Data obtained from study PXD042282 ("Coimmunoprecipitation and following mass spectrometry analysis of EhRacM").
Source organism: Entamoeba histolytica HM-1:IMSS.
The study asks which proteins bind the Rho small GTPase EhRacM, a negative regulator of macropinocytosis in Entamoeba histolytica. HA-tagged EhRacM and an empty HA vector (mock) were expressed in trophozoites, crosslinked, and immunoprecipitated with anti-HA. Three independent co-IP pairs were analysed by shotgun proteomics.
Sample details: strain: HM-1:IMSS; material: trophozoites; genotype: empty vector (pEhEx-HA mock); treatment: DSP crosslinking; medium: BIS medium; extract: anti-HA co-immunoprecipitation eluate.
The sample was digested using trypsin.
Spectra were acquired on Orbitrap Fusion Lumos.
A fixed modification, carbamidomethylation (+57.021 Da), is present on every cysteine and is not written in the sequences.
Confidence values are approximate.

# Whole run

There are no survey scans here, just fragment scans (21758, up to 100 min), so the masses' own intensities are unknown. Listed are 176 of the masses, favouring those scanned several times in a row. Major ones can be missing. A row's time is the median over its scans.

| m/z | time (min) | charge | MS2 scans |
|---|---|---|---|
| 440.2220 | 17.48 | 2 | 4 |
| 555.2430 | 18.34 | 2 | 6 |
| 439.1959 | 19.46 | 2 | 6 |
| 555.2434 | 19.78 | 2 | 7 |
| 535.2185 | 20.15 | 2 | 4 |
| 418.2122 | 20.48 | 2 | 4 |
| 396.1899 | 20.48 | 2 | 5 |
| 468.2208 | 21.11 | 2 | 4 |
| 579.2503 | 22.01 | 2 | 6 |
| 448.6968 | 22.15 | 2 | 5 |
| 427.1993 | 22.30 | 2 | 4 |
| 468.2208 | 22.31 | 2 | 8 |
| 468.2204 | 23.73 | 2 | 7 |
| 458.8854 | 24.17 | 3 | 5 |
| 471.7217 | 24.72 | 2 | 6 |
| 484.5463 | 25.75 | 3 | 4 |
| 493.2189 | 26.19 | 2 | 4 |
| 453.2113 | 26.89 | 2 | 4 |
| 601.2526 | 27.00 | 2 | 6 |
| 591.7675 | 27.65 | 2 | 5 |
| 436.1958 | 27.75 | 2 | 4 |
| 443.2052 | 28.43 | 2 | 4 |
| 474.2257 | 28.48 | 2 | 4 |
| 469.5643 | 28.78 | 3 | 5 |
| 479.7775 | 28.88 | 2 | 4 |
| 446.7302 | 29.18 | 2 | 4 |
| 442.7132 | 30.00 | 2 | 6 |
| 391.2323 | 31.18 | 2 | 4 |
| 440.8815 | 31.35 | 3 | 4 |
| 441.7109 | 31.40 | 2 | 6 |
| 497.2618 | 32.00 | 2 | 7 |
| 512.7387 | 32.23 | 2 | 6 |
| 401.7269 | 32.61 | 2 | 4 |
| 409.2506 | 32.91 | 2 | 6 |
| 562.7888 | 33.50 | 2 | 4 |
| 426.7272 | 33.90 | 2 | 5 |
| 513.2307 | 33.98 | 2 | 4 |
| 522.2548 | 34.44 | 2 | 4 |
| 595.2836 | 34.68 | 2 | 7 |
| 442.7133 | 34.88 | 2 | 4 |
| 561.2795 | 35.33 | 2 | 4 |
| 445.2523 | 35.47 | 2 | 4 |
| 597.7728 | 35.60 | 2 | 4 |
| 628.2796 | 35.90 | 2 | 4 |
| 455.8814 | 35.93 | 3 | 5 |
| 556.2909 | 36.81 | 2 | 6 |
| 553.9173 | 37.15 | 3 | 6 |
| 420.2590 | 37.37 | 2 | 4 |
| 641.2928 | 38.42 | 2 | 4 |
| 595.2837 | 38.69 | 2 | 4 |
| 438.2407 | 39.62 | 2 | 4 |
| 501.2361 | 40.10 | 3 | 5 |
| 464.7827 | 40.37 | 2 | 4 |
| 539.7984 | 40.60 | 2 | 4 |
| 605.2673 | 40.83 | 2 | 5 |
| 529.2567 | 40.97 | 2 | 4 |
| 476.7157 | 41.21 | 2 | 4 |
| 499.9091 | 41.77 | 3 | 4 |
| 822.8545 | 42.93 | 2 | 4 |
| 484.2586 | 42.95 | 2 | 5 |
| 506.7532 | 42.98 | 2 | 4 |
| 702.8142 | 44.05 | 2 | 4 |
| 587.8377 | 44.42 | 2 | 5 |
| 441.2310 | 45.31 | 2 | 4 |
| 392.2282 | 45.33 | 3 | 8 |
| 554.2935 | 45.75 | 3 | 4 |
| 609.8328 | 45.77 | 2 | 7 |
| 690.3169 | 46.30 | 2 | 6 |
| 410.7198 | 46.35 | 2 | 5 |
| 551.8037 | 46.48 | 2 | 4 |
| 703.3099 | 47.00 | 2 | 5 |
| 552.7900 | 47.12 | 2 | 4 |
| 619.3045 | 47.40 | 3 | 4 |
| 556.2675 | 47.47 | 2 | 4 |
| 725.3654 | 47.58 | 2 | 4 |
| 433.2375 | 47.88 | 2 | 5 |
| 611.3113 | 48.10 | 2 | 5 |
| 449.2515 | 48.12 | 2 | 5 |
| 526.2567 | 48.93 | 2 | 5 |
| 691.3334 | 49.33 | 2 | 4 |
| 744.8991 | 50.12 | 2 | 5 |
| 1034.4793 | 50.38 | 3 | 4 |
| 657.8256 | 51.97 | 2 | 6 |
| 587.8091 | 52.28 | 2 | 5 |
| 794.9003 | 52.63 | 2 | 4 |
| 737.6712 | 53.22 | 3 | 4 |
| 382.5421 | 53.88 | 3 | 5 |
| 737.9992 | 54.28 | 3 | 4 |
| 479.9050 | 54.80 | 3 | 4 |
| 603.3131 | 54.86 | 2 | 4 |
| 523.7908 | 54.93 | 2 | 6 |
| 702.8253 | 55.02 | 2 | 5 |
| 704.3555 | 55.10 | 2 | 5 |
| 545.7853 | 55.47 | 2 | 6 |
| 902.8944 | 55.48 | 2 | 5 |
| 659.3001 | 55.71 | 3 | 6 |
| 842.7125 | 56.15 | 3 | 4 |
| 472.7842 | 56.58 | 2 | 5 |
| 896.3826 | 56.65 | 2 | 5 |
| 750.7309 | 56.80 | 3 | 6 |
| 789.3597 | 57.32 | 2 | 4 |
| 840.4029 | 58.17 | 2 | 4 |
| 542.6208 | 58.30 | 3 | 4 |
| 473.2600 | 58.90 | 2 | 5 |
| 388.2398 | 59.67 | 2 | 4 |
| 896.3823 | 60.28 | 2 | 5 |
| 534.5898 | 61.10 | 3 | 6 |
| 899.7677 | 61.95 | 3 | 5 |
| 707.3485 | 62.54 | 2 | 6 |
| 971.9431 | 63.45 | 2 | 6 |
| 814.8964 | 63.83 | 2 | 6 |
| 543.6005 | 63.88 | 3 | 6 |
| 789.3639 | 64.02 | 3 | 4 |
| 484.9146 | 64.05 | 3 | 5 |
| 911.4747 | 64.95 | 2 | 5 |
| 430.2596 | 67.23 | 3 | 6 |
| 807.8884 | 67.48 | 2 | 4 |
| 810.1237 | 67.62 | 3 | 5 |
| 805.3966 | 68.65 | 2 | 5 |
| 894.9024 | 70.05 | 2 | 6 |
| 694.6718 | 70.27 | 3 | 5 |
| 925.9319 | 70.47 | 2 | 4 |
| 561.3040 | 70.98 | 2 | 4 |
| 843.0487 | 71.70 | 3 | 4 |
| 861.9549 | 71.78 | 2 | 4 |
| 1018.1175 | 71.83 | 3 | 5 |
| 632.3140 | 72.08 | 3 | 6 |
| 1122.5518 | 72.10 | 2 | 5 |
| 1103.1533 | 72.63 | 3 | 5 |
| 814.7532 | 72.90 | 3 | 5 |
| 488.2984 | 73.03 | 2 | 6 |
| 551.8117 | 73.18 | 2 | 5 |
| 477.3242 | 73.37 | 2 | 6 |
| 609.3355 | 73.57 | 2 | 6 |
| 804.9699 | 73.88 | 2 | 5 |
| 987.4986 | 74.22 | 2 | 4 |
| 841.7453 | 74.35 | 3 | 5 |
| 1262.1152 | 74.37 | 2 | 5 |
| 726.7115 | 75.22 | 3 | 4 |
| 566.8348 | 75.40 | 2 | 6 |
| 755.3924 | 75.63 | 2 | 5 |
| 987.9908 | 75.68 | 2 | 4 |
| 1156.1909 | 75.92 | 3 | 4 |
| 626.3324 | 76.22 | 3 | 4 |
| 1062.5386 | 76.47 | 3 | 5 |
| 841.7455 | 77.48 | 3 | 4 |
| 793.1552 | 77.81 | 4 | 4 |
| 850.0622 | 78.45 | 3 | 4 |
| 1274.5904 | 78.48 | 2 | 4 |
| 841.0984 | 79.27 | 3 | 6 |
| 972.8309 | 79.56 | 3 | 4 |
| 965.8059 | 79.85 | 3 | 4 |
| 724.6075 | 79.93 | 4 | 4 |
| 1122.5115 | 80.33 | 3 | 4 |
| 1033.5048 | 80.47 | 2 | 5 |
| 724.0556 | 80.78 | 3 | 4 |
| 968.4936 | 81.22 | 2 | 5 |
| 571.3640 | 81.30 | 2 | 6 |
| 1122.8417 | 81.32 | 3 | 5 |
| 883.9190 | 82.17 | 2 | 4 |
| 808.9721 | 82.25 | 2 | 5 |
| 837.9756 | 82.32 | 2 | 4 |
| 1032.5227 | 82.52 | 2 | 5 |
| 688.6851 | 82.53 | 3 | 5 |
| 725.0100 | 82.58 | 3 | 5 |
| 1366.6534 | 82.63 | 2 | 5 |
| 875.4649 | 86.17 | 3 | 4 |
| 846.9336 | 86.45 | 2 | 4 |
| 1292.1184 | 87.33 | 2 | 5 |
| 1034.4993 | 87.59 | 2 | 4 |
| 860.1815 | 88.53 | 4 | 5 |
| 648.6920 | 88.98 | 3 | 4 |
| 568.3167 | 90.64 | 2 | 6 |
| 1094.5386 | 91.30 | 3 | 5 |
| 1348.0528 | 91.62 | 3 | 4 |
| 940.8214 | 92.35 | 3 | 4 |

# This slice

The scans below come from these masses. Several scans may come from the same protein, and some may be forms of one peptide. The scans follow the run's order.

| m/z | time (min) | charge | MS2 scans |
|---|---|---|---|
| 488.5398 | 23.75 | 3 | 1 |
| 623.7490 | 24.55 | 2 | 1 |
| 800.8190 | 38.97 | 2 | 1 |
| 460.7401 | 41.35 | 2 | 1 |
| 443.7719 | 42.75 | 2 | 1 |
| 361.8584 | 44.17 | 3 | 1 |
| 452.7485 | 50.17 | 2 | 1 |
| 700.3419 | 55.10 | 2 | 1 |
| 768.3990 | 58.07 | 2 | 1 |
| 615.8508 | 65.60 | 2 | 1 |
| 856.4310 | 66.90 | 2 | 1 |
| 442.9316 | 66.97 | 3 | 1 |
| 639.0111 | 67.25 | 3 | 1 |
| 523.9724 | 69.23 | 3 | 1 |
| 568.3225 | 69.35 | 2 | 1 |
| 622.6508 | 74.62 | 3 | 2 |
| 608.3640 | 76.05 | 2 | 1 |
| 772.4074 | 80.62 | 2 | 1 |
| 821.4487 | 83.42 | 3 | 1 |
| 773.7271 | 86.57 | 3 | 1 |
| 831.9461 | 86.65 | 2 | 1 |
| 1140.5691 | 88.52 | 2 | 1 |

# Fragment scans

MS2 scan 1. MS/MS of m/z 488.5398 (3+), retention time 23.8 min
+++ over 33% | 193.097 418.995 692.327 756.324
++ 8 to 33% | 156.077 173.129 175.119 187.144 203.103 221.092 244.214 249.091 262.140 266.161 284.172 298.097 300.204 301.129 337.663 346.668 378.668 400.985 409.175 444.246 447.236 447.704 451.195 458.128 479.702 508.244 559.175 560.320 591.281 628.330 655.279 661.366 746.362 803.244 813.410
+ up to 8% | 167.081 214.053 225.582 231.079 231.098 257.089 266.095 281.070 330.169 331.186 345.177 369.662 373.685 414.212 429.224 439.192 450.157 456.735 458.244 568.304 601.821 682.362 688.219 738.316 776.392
Fragment annotation: 284.172 [y2 +HK], 447.236 [y3 +Y], 560.320 [y4 +L], 661.366 [y5 +T], 331.186 [y5^2], 776.392 [y6 +D], 298.097 [b2 +CH], 458.128 [b3 +C], 559.175 [b4 +T], 688.219 [b5 +E], 803.244 [b6 +D], 266.161 [y2-H2O], 429.224 [y3-H2O]
Likeliest peptide: CHCTEDTLYHK - very high, 99%
From: Wntless-like transmembrane domain-containing protein (EHI_142960, C4M6D2)
Likely also present: GYTM[Oxidation]VM[Oxidation]DK, charge 2, m/z 488.71; its peaks: 221.092 [b2], 262.140 [y2], 409.175 [y3], 508.244 [y4], 655.279 [y5], 756.324 [y6]

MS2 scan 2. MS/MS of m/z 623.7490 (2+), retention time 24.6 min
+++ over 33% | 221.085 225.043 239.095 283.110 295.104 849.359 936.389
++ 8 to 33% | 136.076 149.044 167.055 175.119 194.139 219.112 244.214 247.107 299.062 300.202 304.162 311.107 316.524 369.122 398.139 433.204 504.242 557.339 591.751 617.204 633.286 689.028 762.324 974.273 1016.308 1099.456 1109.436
Fragment annotation: 175.119 [y1 +R], 304.162 [y2 +E], 433.204 [y3 +E], 504.242 [y4 +A], 633.286 [y5 +E], 762.324 [y6 +E], 849.359 [y7 +S], 936.389 [y8 +S], 1099.456 [y9 +Y], 311.107 [b2 +M[Oxidation]Y], 398.139 [b3 +S], 247.107 [b2-CH4SO], 283.110 [a2], 591.751 [p-CH4SO^2], 136.076 [Y immonium]
Likeliest peptide: M[Oxidation]YSSEEAEER - very high, 99%
From: RING-type domain-containing protein (EHI_065850, C4M001)

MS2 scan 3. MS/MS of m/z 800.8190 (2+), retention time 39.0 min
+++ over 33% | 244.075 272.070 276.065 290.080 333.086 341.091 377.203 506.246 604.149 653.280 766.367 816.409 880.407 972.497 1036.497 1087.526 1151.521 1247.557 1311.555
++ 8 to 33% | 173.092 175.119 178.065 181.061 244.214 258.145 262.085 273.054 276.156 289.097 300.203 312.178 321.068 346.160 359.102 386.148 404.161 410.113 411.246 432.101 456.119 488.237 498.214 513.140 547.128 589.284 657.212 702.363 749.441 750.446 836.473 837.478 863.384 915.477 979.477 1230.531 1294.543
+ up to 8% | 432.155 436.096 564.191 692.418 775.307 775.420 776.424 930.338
Fragment annotation: 276.156 [y2 +EK], 377.203 [y3 +T], 506.246 [y4 +E], 653.280 [y5 +M[Oxidation]], 766.367 [y6 +L], 880.407 [y7 +N], 979.477 [y8 +V], 1036.497 [y9 +G], 1151.521 [y10 +D], 1311.555 [y11 +C], 290.080 [b2 +EC], 258.145 [y2-H2O], 488.237 [y4-H2O], 589.284 [y5-CH4SO], 702.363 [y6-CH4SO], 816.409 [y7-CH4SO], 863.384 [y7-NH3], 915.477 [y8-CH4SO], 972.497 [y9-CH4SO], 1087.526 [y10-CH4SO], 1247.557 [y11-CH4SO], 272.070 [b2-H2O], 432.101 [b3-H2O], 547.128 [b4-H2O], 604.149 [b5-H2O], 930.338 [b8-H2O], 262.085 [a2], 276.065 [internal CD], 321.068 [internal CC], 333.086 [internal CDG], 432.155 [internal CDGV], 436.096 [internal CCD]
Likeliest peptide: ECCDGVNLM[Oxidation]ETEK - very high, 99%
From: Wntless-like transmembrane domain-containing protein (EHI_142960, C4M6D2)

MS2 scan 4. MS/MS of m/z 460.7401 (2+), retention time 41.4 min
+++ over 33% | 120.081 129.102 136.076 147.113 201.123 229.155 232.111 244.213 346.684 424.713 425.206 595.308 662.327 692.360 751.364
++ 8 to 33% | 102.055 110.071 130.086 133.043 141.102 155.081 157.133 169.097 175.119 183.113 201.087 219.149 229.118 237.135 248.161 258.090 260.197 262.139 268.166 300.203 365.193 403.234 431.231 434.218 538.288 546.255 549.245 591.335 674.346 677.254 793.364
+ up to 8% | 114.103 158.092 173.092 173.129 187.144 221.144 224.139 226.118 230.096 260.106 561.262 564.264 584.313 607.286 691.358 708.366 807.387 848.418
Fragment annotation: 147.113 [y1 +K], 262.139 [y2 +D], 425.206 [y3 +Y], 538.288 [y4 +I], 595.308 [y5 +G], 692.360 [y6 +P], 346.684 [y6^2], 807.387 [y7 +D], 229.118 [b2 +LD], 129.102 [y1-H2O], 130.086 [y1-NH3], 674.346 [y6-H2O], 201.123 [a2], 268.166 [internal PGI], 431.231 [internal PGIY], 546.255 [internal PGIYD], 136.076 [Y immonium]
Likeliest peptide: LDPGIYDK - very high, 99%
From: RuvB-like helicase (EHI_040360, C4M2G5)

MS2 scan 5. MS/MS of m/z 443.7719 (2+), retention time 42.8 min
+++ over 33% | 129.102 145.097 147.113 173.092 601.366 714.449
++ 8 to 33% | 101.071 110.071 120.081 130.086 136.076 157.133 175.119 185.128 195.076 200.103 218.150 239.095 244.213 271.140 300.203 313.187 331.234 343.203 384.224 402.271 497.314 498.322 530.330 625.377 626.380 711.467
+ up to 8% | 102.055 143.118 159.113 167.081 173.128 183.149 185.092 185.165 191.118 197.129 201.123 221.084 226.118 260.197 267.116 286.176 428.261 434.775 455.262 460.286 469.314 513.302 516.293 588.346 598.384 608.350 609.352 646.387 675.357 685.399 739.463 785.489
Fragment annotation: 147.113 [y1 +K], 218.150 [y2 +A], 331.234 [y3 +L], 402.271 [y4 +A], 530.330 [y5 +Q], 601.366 [y6 +A], 714.449 [y7 +L], 785.489 [y8 +A], 173.092 [b2 +TA], 286.176 [b3 +L], 129.102 [y1-H2O], 130.086 [y1-NH3], 201.123 [y2-NH3], 513.302 [y5-NH3], 145.097 [a2], 157.133 [internal AL-CO], 185.128 [internal AL], 200.103 [internal AQ], 271.140 [internal AQA], 313.187 [internal LAQ], 384.224 [internal ALAQ], 101.071 [Q immonium]
Likeliest peptide: TALAQALAK - very high, 99%
From: RuvB-like helicase (EHI_040360, C4M2G5)

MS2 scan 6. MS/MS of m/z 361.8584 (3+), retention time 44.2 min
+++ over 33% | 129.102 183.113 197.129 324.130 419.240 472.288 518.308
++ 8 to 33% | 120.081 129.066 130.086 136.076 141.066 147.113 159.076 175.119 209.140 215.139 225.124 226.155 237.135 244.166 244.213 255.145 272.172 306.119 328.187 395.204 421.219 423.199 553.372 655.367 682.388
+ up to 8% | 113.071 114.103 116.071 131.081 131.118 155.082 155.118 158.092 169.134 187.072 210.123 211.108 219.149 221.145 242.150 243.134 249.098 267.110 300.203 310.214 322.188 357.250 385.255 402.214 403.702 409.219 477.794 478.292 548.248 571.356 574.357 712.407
Fragment annotation: 175.119 [y1 +R], 322.188 [y2 +F], 419.240 [y3 +P], 210.123 [y3^2], 518.308 [y4 +V], 655.367 [y5 +H], 328.187 [y5^2], 421.219 [y7^2 +GE], 243.134 [b2 +EL], 158.092 [y1-NH3], 402.214 [y3-NH3], 225.124 [b2-H2O], 548.248 [b5-H2O], 215.139 [a2], 306.119 [internal GEH-H2O], 324.130 [internal GEH], 423.199 [internal GEHV], 120.081 [F immonium]
Likeliest peptide: ELGEHVPFR - very high, 99%
From: RuvB-like helicase (EHI_040360, C4M2G5)

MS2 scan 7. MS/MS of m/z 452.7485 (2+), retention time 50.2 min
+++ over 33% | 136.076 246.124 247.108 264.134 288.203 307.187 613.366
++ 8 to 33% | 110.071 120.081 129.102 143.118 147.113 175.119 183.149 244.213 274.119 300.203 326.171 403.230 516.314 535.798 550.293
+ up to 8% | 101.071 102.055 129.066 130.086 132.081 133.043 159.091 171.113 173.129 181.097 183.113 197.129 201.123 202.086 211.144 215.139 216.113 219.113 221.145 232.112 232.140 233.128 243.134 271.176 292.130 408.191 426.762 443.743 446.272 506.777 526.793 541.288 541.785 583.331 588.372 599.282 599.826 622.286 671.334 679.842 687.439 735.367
Fragment annotation: 175.119 [y1 +R], 288.203 [y2 +I], 403.230 [y3 +D], 516.314 [y4 +I], 613.366 [y5 +P], 307.187 [y5^2], 292.130 [b2 +QY], 271.176 [y2-NH3], 274.119 [b2-H2O], 599.282 [b5-H2O], 101.071 [a1], 264.134 [a2], 443.743 [p-H2O^2], 183.149 [internal PI-CO], 211.144 [internal PI], 326.171 [internal PID], 136.076 [Y immonium]
Likeliest peptide: QYPIDIR - very high, 99%
From: Wntless-like transmembrane domain-containing protein (EHI_142960, C4M6D2)

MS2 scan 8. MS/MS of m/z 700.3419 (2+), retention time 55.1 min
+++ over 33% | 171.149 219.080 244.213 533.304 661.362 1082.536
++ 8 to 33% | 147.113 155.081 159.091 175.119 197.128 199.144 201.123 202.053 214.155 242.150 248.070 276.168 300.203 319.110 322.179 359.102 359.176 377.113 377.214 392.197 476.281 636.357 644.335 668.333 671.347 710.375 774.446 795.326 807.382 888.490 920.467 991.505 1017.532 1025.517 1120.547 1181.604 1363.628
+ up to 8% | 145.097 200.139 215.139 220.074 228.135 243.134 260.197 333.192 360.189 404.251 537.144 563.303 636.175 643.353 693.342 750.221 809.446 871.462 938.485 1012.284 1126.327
Fragment annotation: 147.113 [y1 +K], 260.197 [y2 +I], 563.303 [y5 +SSE], 710.375 [y6 +F], 809.446 [y7 +V], 938.485 [y8 +E], 1025.517 [y9 +S], 1082.536 [y10 +G], 1181.604 [y11 +V], 219.080 [b2 +AM[Oxidation]], 693.342 [y6-NH3], 920.467 [y8-H2O], 155.081 [b2-CH4SO]
Likeliest peptide: AM[Oxidation]VGSEVFSSEIK - very high, 99%
From: RuvB-like helicase (EHI_040360, C4M2G5)

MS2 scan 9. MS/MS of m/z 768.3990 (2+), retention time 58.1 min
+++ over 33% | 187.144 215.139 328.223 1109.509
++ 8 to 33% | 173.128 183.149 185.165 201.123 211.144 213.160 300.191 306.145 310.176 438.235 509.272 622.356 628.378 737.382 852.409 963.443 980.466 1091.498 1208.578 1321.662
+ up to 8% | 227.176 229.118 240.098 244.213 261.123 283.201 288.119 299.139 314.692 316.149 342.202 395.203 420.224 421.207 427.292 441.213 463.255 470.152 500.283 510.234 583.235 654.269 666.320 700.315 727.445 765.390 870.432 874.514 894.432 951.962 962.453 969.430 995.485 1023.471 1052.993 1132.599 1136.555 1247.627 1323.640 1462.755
Fragment annotation: 310.176 [y2 +YK], 438.235 [y3 +Q], 509.272 [y4 +A], 622.356 [y5 +I], 737.382 [y6 +D], 852.409 [y7 +D], 980.466 [y8 +Q], 1109.509 [y9 +E], 1208.578 [y10 +V], 1321.662 [y11 +L], 215.139 [b2 +TI], 328.223 [b3 +L], 427.292 [b4 +V], 420.224 [y3-H2O], 421.207 [y3-NH3], 962.453 [y8-H2O], 963.443 [y8-NH3], 1091.498 [y9-H2O], 187.144 [a2], 185.165 [internal LV-CO], 201.123 [internal VE-CO], 213.160 [internal LV], 227.176 [internal IL], 229.118 [internal VE], 342.202 [internal LVE]
Likeliest peptide: TILVEQDDIAQYK - very high, 99%
From: Wntless-like transmembrane domain-containing protein (EHI_142960, C4M6D2)
Likely also present: ITGELEEVGVDYGR, charge 2, m/z 768.88; its peaks: 395.203 [y3], 510.234 [y4], 666.320 [y6], 765.390 [y7], 894.432 [y8], 1023.471 [y9], 1136.555 [y10]

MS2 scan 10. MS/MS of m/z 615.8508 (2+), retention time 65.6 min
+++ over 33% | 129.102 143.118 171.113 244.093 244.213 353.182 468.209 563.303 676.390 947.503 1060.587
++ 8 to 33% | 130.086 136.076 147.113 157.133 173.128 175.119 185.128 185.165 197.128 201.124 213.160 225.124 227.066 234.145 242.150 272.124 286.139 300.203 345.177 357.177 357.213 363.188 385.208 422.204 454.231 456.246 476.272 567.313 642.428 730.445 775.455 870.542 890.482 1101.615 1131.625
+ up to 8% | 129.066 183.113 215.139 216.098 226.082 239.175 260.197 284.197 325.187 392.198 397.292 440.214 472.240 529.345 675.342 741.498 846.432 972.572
Fragment annotation: 147.113 [y1 +K], 234.145 [y2 +S], 363.188 [y3 +E], 476.272 [y4 +I], 563.303 [y5 +S], 676.390 [y6 +I], 775.455 [y7 +V], 890.482 [y8 +D], 947.503 [y9 +G], 1060.587 [y10 +L], 1131.625 [y11 +A], 171.113 [b2 +VA], 284.197 [b3 +L], 456.246 [b5 +GD], 129.102 [y1-H2O], 130.086 [y1-NH3], 345.177 [y3-H2O], 143.118 [a2], 157.133 [internal AL-CO], 173.128 [internal IS-CO], 183.113 [internal IS-H2O], 185.128 [internal AL], 185.165 [internal VI-CO], 201.124 [internal IS], 213.160 [internal VI], 242.150 [internal ALG], 272.124 [internal GDV], 286.139 [internal LGD], 357.177 [internal ALGD], 385.208 [internal LGDV]
Likeliest peptide: VALGDVISIESK - very high, 99%
From: RuvB-like helicase (EHI_040360, C4M2G5)

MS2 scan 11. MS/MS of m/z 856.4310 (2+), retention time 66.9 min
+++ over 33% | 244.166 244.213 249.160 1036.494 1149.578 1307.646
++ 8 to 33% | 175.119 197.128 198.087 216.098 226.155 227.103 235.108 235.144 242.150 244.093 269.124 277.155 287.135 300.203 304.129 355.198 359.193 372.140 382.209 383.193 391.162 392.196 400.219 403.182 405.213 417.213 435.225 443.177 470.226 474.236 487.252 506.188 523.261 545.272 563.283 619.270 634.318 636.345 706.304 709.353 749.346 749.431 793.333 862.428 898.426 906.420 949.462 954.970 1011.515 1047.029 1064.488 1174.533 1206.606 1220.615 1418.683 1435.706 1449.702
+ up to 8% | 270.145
Fragment annotation: 244.166 [y2 +PK], 359.193 [y3 +D], 487.252 [y4 +Q], 634.318 [y5 +F], 749.346 [y6 +D], 862.428 [y7 +L], 949.462 [y8 +S], 1036.494 [y9 +S], 1149.578 [y10 +I], 1220.615 [y11 +A], 1307.646 [y12 +S], 1435.706 [y13 +Q], 277.155 [b2 +YI], 405.213 [b3 +Q], 563.283 [b5 +SA], 226.155 [y2-H2O], 470.226 [y4-NH3], 1418.683 [y13-NH3], 709.353 [y13-H2O^2], 474.236 [b4-H2O], 545.272 [b5-H2O], 249.160 [a2], 198.087 [internal QS-H2O], 216.098 [internal QS], 242.150 [internal IQ], 244.093 [internal QD], 269.124 [internal QSA-H2O], 287.135 [internal QSA], 391.162 [internal DFQ], 400.219 [internal IQSA], 403.182 [internal SSLD], 506.188 [internal DFQD]
Likeliest peptide: YIQSAISSLDFQDPK - very high, 99%
From: Vta1/callose synthase N-terminal domain-containing protein (EHI_010040, C4M0R8)

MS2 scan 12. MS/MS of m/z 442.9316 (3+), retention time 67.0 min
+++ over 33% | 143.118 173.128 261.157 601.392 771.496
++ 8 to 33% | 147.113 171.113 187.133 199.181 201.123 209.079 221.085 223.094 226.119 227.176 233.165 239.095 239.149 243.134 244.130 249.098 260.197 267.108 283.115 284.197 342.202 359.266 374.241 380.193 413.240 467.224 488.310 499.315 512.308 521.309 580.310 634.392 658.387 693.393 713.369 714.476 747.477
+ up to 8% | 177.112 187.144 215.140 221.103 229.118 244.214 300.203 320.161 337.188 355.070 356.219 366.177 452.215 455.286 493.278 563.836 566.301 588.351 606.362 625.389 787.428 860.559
Fragment annotation: 147.113 [y1 +K], 261.157 [y2 +N], 374.241 [y3 +I], 521.309 [y4 +F], 634.392 [y5 +L], 747.477 [y6 +L], 860.559 [y7 +I], 499.315 [y8^2 +H], 563.836 [y9^2 +E], 201.123 [b2 +TV], 467.224 [b4 +EH], 580.310 [b5 +I], 693.393 [b6 +L], 244.130 [y2-NH3], 173.128 [a2], 366.177 [internal VEH], 380.193 [internal EHI], 493.278 [internal EHIL]
Likeliest peptide: TVEHILLFINK - very high, 99%
From: Ubiquitin-like protein ATG12 (EHI_065840, C4M000)

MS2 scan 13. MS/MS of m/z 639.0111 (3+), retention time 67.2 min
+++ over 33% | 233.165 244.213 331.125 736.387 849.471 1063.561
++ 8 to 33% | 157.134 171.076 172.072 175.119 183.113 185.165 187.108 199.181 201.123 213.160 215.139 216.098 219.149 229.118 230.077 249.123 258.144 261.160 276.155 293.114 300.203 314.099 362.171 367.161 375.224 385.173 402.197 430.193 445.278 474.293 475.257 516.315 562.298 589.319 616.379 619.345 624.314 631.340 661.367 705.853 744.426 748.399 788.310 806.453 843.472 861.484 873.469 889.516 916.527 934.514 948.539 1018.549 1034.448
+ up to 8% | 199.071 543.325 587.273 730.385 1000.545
Fragment annotation: 445.278 [y4], 516.315 [y5 +A], 631.340 [y6 +D], 744.426 [y7 +L], 873.469 [y8 +E], 229.118 [b2 +EV], 562.298 [b5-H2O], 661.367 [b6-H2O], 748.399 [b7-H2O], 861.484 [b8-H2O], 201.123 [a2]
Likeliest peptide: EVITHVSLYELDAANIK - high, 90%
From: RuvB-like helicase (EHI_040360, C4M2G5)
Likely also present: TNDVLFDVVEK, charge 2, m/z 639.83; its peaks: 216.098 [b2], 276.155 [y2], 331.125 [b3], 375.224 [y3], 430.193 [b4], 474.293 [y4], 589.319 [y5], 736.387 [y6], 849.471 [y7], 948.539 [y8], 1063.561 [y9]

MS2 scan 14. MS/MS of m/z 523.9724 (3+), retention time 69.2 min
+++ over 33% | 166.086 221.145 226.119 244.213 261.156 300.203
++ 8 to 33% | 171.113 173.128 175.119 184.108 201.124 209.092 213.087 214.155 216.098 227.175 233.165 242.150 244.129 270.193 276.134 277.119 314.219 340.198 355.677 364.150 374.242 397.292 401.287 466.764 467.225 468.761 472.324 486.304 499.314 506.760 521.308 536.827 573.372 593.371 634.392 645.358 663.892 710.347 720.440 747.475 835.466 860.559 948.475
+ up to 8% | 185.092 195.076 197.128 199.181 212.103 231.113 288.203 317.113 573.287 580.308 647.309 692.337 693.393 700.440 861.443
Relative to scan 12, the neutral mass is about 243.12 Da heavier. The peaks in common include scan 12's y2, y3, y4, y5, y6, y7 and y8^2. Shifted by that mass: that scan's b4 to 710.347 (b6 here).
Fragment annotation: 261.156 [y2 +NK], 374.242 [y3 +I], 521.308 [y4 +F], 634.392 [y5 +L], 747.475 [y6 +L], 860.559 [y7 +I], 499.314 [y8^2 +H], 663.892 [y11^2 +TVE], 244.129 [b2 +DK], 573.287 [b5 +TVE], 710.347 [b6 +H], 355.677 [b6^2], 468.761 [b8^2 +IL], 226.119 [b2-H2O], 692.337 [b6-H2O], 467.225 [internal TVEH]
Likeliest peptide: DKTVEHILLFINK - very high, 99%
From: Ubiquitin-like protein ATG12 (EHI_065840, C4M000)

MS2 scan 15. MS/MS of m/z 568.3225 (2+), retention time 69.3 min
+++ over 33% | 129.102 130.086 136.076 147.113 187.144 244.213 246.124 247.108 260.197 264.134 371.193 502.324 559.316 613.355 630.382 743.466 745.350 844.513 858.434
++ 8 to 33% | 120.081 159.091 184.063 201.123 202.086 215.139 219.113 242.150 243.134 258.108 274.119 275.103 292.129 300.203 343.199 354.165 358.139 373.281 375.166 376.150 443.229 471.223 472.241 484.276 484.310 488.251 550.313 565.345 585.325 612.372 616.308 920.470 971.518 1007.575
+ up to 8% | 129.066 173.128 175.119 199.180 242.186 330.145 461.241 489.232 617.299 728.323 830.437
Fragment annotation: 147.113 [y1 +K], 260.197 [y2 +L], 373.281 [y3 +L], 502.324 [y4 +E], 630.382 [y5 +Q], 743.466 [y6 +L], 844.513 [y7 +T], 1007.575 [y8 +Y], 292.129 [b2 +QY], 129.102 [y1-H2O], 130.086 [y1-NH3], 242.186 [y2-H2O], 484.310 [y4-H2O], 612.372 [y5-H2O], 613.355 [y5-NH3], 274.119 [b2-H2O], 275.103 [b2-NH3], 375.166 [b3-H2O], 376.150 [b3-NH3], 488.251 [b4-H2O], 489.232 [b4-NH3], 616.308 [b5-H2O], 617.299 [b5-NH3], 745.350 [b6-H2O], 858.434 [b7-H2O], 971.518 [b8-H2O], 264.134 [a2], 559.316 [p-H2O^2], 187.144 [internal TL-CO], 215.139 [internal TL], 242.150 [internal LQ], 243.134 [internal EL], 258.108 [internal QE], 343.199 [internal TLQ], 371.193 [internal LQE], 472.241 [internal TLQE], 484.276 [internal LQEL], 136.076 [Y immonium]
Likeliest peptide: QYTLQELLK - very high, 99%
From: RuvB-like helicase (EHI_040360, C4M2G5)

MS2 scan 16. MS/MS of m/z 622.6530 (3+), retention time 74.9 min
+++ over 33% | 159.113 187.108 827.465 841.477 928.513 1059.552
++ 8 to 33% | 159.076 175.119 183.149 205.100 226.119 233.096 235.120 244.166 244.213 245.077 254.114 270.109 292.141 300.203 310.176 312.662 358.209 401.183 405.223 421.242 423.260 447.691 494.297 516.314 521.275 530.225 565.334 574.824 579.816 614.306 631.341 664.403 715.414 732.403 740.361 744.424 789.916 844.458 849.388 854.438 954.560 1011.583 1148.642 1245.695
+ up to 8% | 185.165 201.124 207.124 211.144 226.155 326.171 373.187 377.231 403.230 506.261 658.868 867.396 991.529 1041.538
Fragment annotation: 175.119 [y1 +R], 403.230 [y3 +LD], 516.314 [y4 +L], 631.341 [y5 +D], 744.424 [y6 +L], 841.477 [y7 +P], 421.242 [y7^2], 954.560 [y8 +I], 1011.583 [y9 +G], 1148.642 [y10 +H], 574.824 [y10^2], 1245.695 [y11 +P], 658.868 [y12^2 +A], 732.403 [y13^2 +F], 789.916 [y14^2 +D], 854.438 [y15^2 +E], 159.076 [b2 +GT], 270.109 [b3-H2O], 447.691 [b9-H2O^2], 292.141 [internal PHG], 326.171 [internal PLD], 405.223 [internal PHGI]
Likeliest peptide: GTEDFAPHGIPLDLLDR - very high, 99%
From: RuvB-like helicase (EHI_040360, C4M2G5)
Likely also present: SVMTYVAALYK, charge 2, m/z 623.33; its peaks: 187.108 [b2], 310.176 [y2], 423.260 [y3], 494.297 [y4], 565.334 [y5], 664.403 [y6], 827.465 [y7], 928.513 [y8], 1059.552 [y9]

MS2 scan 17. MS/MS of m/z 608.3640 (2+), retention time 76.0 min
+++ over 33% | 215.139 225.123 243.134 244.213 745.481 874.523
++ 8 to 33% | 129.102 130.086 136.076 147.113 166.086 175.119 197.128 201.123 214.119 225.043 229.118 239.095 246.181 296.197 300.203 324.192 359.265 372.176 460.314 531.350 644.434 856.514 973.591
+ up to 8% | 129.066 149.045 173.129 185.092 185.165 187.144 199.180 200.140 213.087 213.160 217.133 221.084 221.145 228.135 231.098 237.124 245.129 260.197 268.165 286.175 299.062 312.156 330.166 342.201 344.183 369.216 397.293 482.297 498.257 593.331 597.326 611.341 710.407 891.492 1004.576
Fragment annotation: 147.113 [y1 +K], 246.181 [y2 +V], 359.265 [y3 +L], 460.314 [y4 +T], 531.350 [y5 +A], 644.434 [y6 +L], 745.481 [y7 +T], 874.523 [y8 +E], 973.591 [y9 +V], 243.134 [b2 +EL], 342.201 [b3 +V], 129.102 [y1-H2O], 130.086 [y1-NH3], 856.514 [y8-H2O], 225.123 [b2-H2O], 324.192 [b3-H2O], 215.139 [a2], 185.165 [internal LV-CO], 201.123 [internal VE-CO], 213.087 [internal ET-H2O], 213.160 [internal LV], 229.118 [internal VE], 231.098 [internal ET], 268.165 [internal TLA-H2O], 286.175 [internal TLA], 312.156 [internal VET-H2O], 330.166 [internal VET], 344.183 [internal ETL]
Likeliest peptide: ELVETLATLVK - very high, 99%
From: Palmitoyltransferase (EHI_004980, C4M092)

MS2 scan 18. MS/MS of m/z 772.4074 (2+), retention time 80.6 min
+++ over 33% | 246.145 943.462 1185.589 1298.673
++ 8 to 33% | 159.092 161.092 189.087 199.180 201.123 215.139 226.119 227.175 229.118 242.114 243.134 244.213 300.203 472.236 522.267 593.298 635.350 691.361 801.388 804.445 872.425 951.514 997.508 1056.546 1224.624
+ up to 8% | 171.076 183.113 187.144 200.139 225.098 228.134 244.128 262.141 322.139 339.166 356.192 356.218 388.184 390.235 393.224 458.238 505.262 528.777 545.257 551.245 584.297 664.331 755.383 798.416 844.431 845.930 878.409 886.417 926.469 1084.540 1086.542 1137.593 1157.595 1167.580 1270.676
Fragment annotation: 246.145 [y2 +LN], 189.087 [b2 +TS], 388.184 [b4 +AQ], 551.245 [b5 +Y], 664.331 [b6 +L], 801.388 [b7 +H], 872.425 [b8 +A], 943.462 [b9 +A], 472.236 [b9^2], 1056.546 [b10 +L], 528.777 [b10^2], 1185.589 [b11 +E], 593.298 [b11^2], 1298.673 [b12 +L], 228.134 [y2-H2O], 229.118 [y2-NH3], 171.076 [b2-H2O], 242.114 [b3-H2O], 1167.580 [b11-H2O], 584.297 [b11-H2O^2], 161.092 [a2], 844.431 [a8], 1157.595 [a11], 1270.676 [a12], 199.180 [internal LL-CO], 215.139 [internal LE-CO], 227.175 [internal LL], 243.134 [internal LE], 356.218 [internal LEL], 393.224 [internal LHAA]
Likeliest peptide: TSAQYLHAALELLN - very high, 99%
From: Vta1/callose synthase N-terminal domain-containing protein (EHI_010040, C4M0R8)

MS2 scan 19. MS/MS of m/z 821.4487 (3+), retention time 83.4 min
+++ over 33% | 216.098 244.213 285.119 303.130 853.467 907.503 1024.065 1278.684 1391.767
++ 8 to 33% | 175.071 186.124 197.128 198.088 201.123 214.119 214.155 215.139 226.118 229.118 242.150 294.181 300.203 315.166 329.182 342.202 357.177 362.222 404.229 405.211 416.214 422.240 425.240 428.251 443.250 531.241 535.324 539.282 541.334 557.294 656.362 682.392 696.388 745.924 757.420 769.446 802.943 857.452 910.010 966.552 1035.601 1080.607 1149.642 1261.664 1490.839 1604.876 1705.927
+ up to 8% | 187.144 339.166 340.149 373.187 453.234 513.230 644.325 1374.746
Fragment annotation: 294.181 [y2 +FK], 422.240 [y3 +Q], 535.324 [y4 +I], 682.392 [y5 +F], 907.503 [y7 +PQ], 1035.601 [y8 +K], 1149.642 [y9 +N], 1278.684 [y10 +E], 1391.767 [y11 +I], 696.388 [y11^2], 1490.839 [y12 +V], 745.924 [y12^2], 1604.876 [y13 +N], 802.943 [y13^2], 1705.927 [y14 +T], 853.467 [y14^2], 910.010 [y15^2 +L], 966.552 [y16^2 +L], 1024.065 [y17^2 +D], 1080.607 [y18^2 +I], 175.071 [b2 +SS], 303.130 [b3 +Q], 416.214 [b4 +I], 531.241 [b5 +D], 644.325 [b6 +L], 404.229 [y3-H2O], 405.211 [y3-NH3], 1261.664 [y10-NH3], 1374.746 [y11-NH3], 285.119 [b3-H2O], 513.230 [b5-H2O], 186.124 [internal NV-CO], 187.144 [internal LT-CO], 197.128 [internal LT-H2O], 198.088 [internal SQ-H2O], 201.123 [internal ID-CO], 214.119 [internal NV], 214.155 [internal QI-CO], 215.139 [internal LT], 216.098 [internal SQ], 226.118 [internal PQ], 229.118 [internal ID], 242.150 [internal QI], 315.166 [internal TNV], 329.182 [internal SQI], 342.202 [internal IDL], 357.177 [internal QID], 373.187 [internal PQF], 428.251 [internal LTNV], 443.250 [internal DLLT]
Likeliest peptide: SSQIDLLTNVIENKPQFIQFK - very high, 99%
From: Vta1/callose synthase N-terminal domain-containing protein (EHI_010040, C4M0R8)

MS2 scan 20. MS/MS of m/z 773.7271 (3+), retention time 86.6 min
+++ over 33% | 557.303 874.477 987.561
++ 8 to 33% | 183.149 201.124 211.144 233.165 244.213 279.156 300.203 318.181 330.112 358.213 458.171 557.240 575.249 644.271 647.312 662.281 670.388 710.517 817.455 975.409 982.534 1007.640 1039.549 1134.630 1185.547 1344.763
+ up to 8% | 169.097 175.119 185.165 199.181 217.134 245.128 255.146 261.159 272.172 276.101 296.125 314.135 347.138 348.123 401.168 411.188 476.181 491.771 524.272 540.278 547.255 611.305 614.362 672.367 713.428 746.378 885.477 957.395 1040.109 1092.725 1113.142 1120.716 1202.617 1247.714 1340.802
Fragment annotation: 175.119 [y1 +R], 272.172 [y2 +P], 557.303 [y5 +PTS], 279.156 [y5^2], 670.388 [y6 +L], 817.455 [y7 +F], 874.477 [y8 +G], 987.561 [y9 +L], 1134.630 [y10 +F], 1247.714 [y11 +L], 1344.763 [y12 +P], 348.123 [b3 +EAM[Oxidation]], 476.181 [b4 +Q], 575.249 [b5 +V], 662.281 [b6 +S], 975.409 [b9 +PSE], 1185.547 [b11 +PL], 255.146 [y2-NH3], 540.278 [y5-NH3], 330.112 [b3-H2O], 458.171 [b4-H2O], 557.240 [b5-H2O], 644.271 [b6-H2O], 957.395 [b9-H2O], 547.255 [a5], 183.149 [internal PL-CO], 211.144 [internal PL], 233.165 [internal LF-CO], 261.159 [internal LF], 276.101 [internal M[Oxidation]Q], 296.125 [internal PSE-H2O], 314.135 [internal PSE], 318.181 [internal FLG], 347.138 [internal AM[Oxidation]Q], 358.213 [internal PLF], 401.168 [internal SPSE], 411.188 [internal PSEP], 524.272 [internal PSEPL]
Likeliest peptide: EAM[Oxidation]QVSPSEPLFLGFLPTSPR - very high, 99%
From: Palmitoyltransferase (EHI_004980, C4M092)

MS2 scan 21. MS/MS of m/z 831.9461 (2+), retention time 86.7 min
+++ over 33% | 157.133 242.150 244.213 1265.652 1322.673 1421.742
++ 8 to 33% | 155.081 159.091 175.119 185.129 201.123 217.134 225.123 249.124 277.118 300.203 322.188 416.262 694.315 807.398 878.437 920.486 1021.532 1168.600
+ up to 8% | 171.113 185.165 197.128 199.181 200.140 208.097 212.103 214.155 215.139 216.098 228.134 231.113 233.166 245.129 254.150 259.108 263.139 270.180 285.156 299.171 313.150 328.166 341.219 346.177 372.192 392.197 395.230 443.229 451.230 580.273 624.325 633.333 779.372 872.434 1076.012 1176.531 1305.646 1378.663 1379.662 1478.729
Fragment annotation: 175.119 [y1 +R], 322.188 [y2 +F], 451.230 [y3 +E], 580.273 [y4 +E], 694.315 [y5 +N], 807.398 [y6 +L], 920.486 [y7 +L], 1021.532 [y8 +T], 1168.600 [y9 +F], 1265.652 [y10 +P], 633.333 [y10^2], 1322.673 [y11 +G], 1421.742 [y12 +V], 242.150 [b2 +LQ], 341.219 [b3 +V], 624.325 [y10-H2O^2], 1305.646 [y11-NH3], 225.123 [b2-NH3], 214.155 [a2], 155.081 [internal GP], 197.128 [internal TL-H2O], 200.140 [internal QV-CO], 215.139 [internal TL], 217.134 [internal PF-CO], 228.134 [internal QV], 231.113 [internal FT-H2O], 245.129 [internal PF], 249.124 [internal FT], 254.150 [internal VGP], 259.108 [internal EF-H2O], 277.118 [internal EF], 285.156 [internal QVG], 328.166 [internal PFT-H2O], 346.177 [internal PFT]
Likeliest peptide: LQVGPFTLLNEEFR - very high, 99%
From: Wntless-like transmembrane domain-containing protein (EHI_142960, C4M6D2)

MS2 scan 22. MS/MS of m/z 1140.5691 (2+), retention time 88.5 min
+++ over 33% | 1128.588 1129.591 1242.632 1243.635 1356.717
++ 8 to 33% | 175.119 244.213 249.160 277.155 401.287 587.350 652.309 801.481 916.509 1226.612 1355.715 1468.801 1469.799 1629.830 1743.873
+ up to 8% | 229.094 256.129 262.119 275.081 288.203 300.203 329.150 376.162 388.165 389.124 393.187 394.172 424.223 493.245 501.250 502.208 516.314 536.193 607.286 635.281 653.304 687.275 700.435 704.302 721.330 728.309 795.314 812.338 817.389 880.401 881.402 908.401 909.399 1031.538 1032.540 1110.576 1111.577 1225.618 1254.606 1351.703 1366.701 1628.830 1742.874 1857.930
Fragment annotation: 175.119 [y1 +R], 288.203 [y2 +I], 401.287 [y3 +L], 516.314 [y4 +D], 587.350 [y5 +A], 700.435 [y6 +I], 801.481 [y7 +T], 916.509 [y8 +D], 1031.538 [y9 +D], 1128.588 [y10 +P], 1242.632 [y11 +N], 1355.715 [y12 +L], 1468.801 [y13 +L], 1628.830 [y14 +C], 1742.874 [y15 +N], 277.155 [b2 +LY], 424.223 [b3 +F], 652.309 [b5 +NN], 812.338 [b6 +C], 1110.576 [y10-H2O], 635.281 [b5-NH3], 795.314 [b6-NH3], 908.401 [b7-NH3], 249.160 [a2], 229.094 [internal NN], 262.119 [internal FN], 275.081 [internal NC], 376.162 [internal FNN], 388.165 [internal NCL], 389.124 [internal NNC], 501.250 [internal NCLL], 502.208 [internal NNCL], 536.193 [internal FNNC], 1032.540 [y9+i], 1111.577 [y10-H2O+i], 1129.591 [y10+i], 1243.635 [y11+i], 1356.717 [y12+i]
Likeliest peptide: LYFNNCLLNPDDTIADLIR - very high, 99%
From: Ubiquitin-like protein ATG12 (EHI_065840, C4M000)

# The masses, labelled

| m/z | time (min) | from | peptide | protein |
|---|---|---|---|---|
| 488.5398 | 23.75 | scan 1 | CHCTEDTLYHK | Wntless-like transmembrane domain-containing protein (C4M6D2) |
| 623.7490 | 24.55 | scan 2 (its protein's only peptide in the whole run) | M[Oxidation]YSSEEAEER | RING-type domain-containing protein (C4M001) (rests on one peptide) |
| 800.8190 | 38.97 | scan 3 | ECCDGVNLM[Oxidation]ETEK | Wntless-like transmembrane domain-containing protein (C4M6D2) |
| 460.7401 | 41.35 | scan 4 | LDPGIYDK | RuvB-like helicase (C4M2G5) |
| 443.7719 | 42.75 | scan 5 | TALAQALAK | RuvB-like helicase (C4M2G5) |
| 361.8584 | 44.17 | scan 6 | ELGEHVPFR | RuvB-like helicase (C4M2G5) |
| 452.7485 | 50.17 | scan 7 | QYPIDIR | Wntless-like transmembrane domain-containing protein (C4M6D2) |
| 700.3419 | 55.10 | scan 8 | AM[Oxidation]VGSEVFSSEIK | RuvB-like helicase (C4M2G5) |
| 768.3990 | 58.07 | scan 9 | TILVEQDDIAQYK | Wntless-like transmembrane domain-containing protein (C4M6D2) |
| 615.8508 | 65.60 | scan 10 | VALGDVISIESK | RuvB-like helicase (C4M2G5) |
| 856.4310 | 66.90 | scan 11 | YIQSAISSLDFQDPK | Vta1/callose synthase N-terminal domain-containing protein (C4M0R8) |
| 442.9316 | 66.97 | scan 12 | TVEHILLFINK | Ubiquitin-like protein ATG12 (C4M000) |
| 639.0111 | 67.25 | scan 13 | EVITHVSLYELDAANIK | RuvB-like helicase (C4M2G5) |
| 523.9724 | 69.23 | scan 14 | DKTVEHILLFINK | Ubiquitin-like protein ATG12 (C4M000) |
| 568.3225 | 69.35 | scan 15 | QYTLQELLK | RuvB-like helicase (C4M2G5) |
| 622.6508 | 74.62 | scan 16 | GTEDFAPHGIPLDLLDR | RuvB-like helicase (C4M2G5) |
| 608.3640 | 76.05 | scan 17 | ELVETLATLVK | Palmitoyltransferase (C4M092) |
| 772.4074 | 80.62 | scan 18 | TSAQYLHAALELLN | Vta1/callose synthase N-terminal domain-containing protein (C4M0R8) |
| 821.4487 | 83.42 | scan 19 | SSQIDLLTNVIENKPQFIQFK | Vta1/callose synthase N-terminal domain-containing protein (C4M0R8) |
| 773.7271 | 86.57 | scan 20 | EAM[Oxidation]QVSPSEPLFLGFLPTSPR | Palmitoyltransferase (C4M092) |
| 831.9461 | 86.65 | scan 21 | LQVGPFTLLNEEFR | Wntless-like transmembrane domain-containing protein (C4M6D2) |
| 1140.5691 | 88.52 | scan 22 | LYFNNCLLNPDDTIADLIR | Ubiquitin-like protein ATG12 (C4M000) |

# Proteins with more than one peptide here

- Scans 1, 3, 7, 9 and 21: 5 peptides of Wntless-like transmembrane domain-containing protein (EHI_142960, C4M6D2). These scans cover residues 95-118, 121-134, 173-179 and 483-495 of its 518 residues.
- Scans 4, 5, 6, 8, 10, 13, 15 and 16: 8 peptides of RuvB-like helicase (EHI_040360, C4M2G5). These scans cover residues 77-107, 172-179, 185-196, 233-249, 333-349 and 357-365 of its 439 residues.
- Scans 11, 18 and 19: 3 peptides of Vta1/callose synthase N-terminal domain-containing protein (EHI_010040, C4M0R8). These scans cover residues 54-74 and 245-273 of its 273 residues.
- Scans 12, 14 and 22: 3 peptides of Ubiquitin-like protein ATG12 (EHI_065840, C4M000). These scans cover residues 66-78 and 89-107 of its 128 residues.
- Scans 17 and 20: 2 peptides of Palmitoyltransferase (EHI_004980, C4M092). These scans cover residues 219-229 and 248-268 of its 275 residues.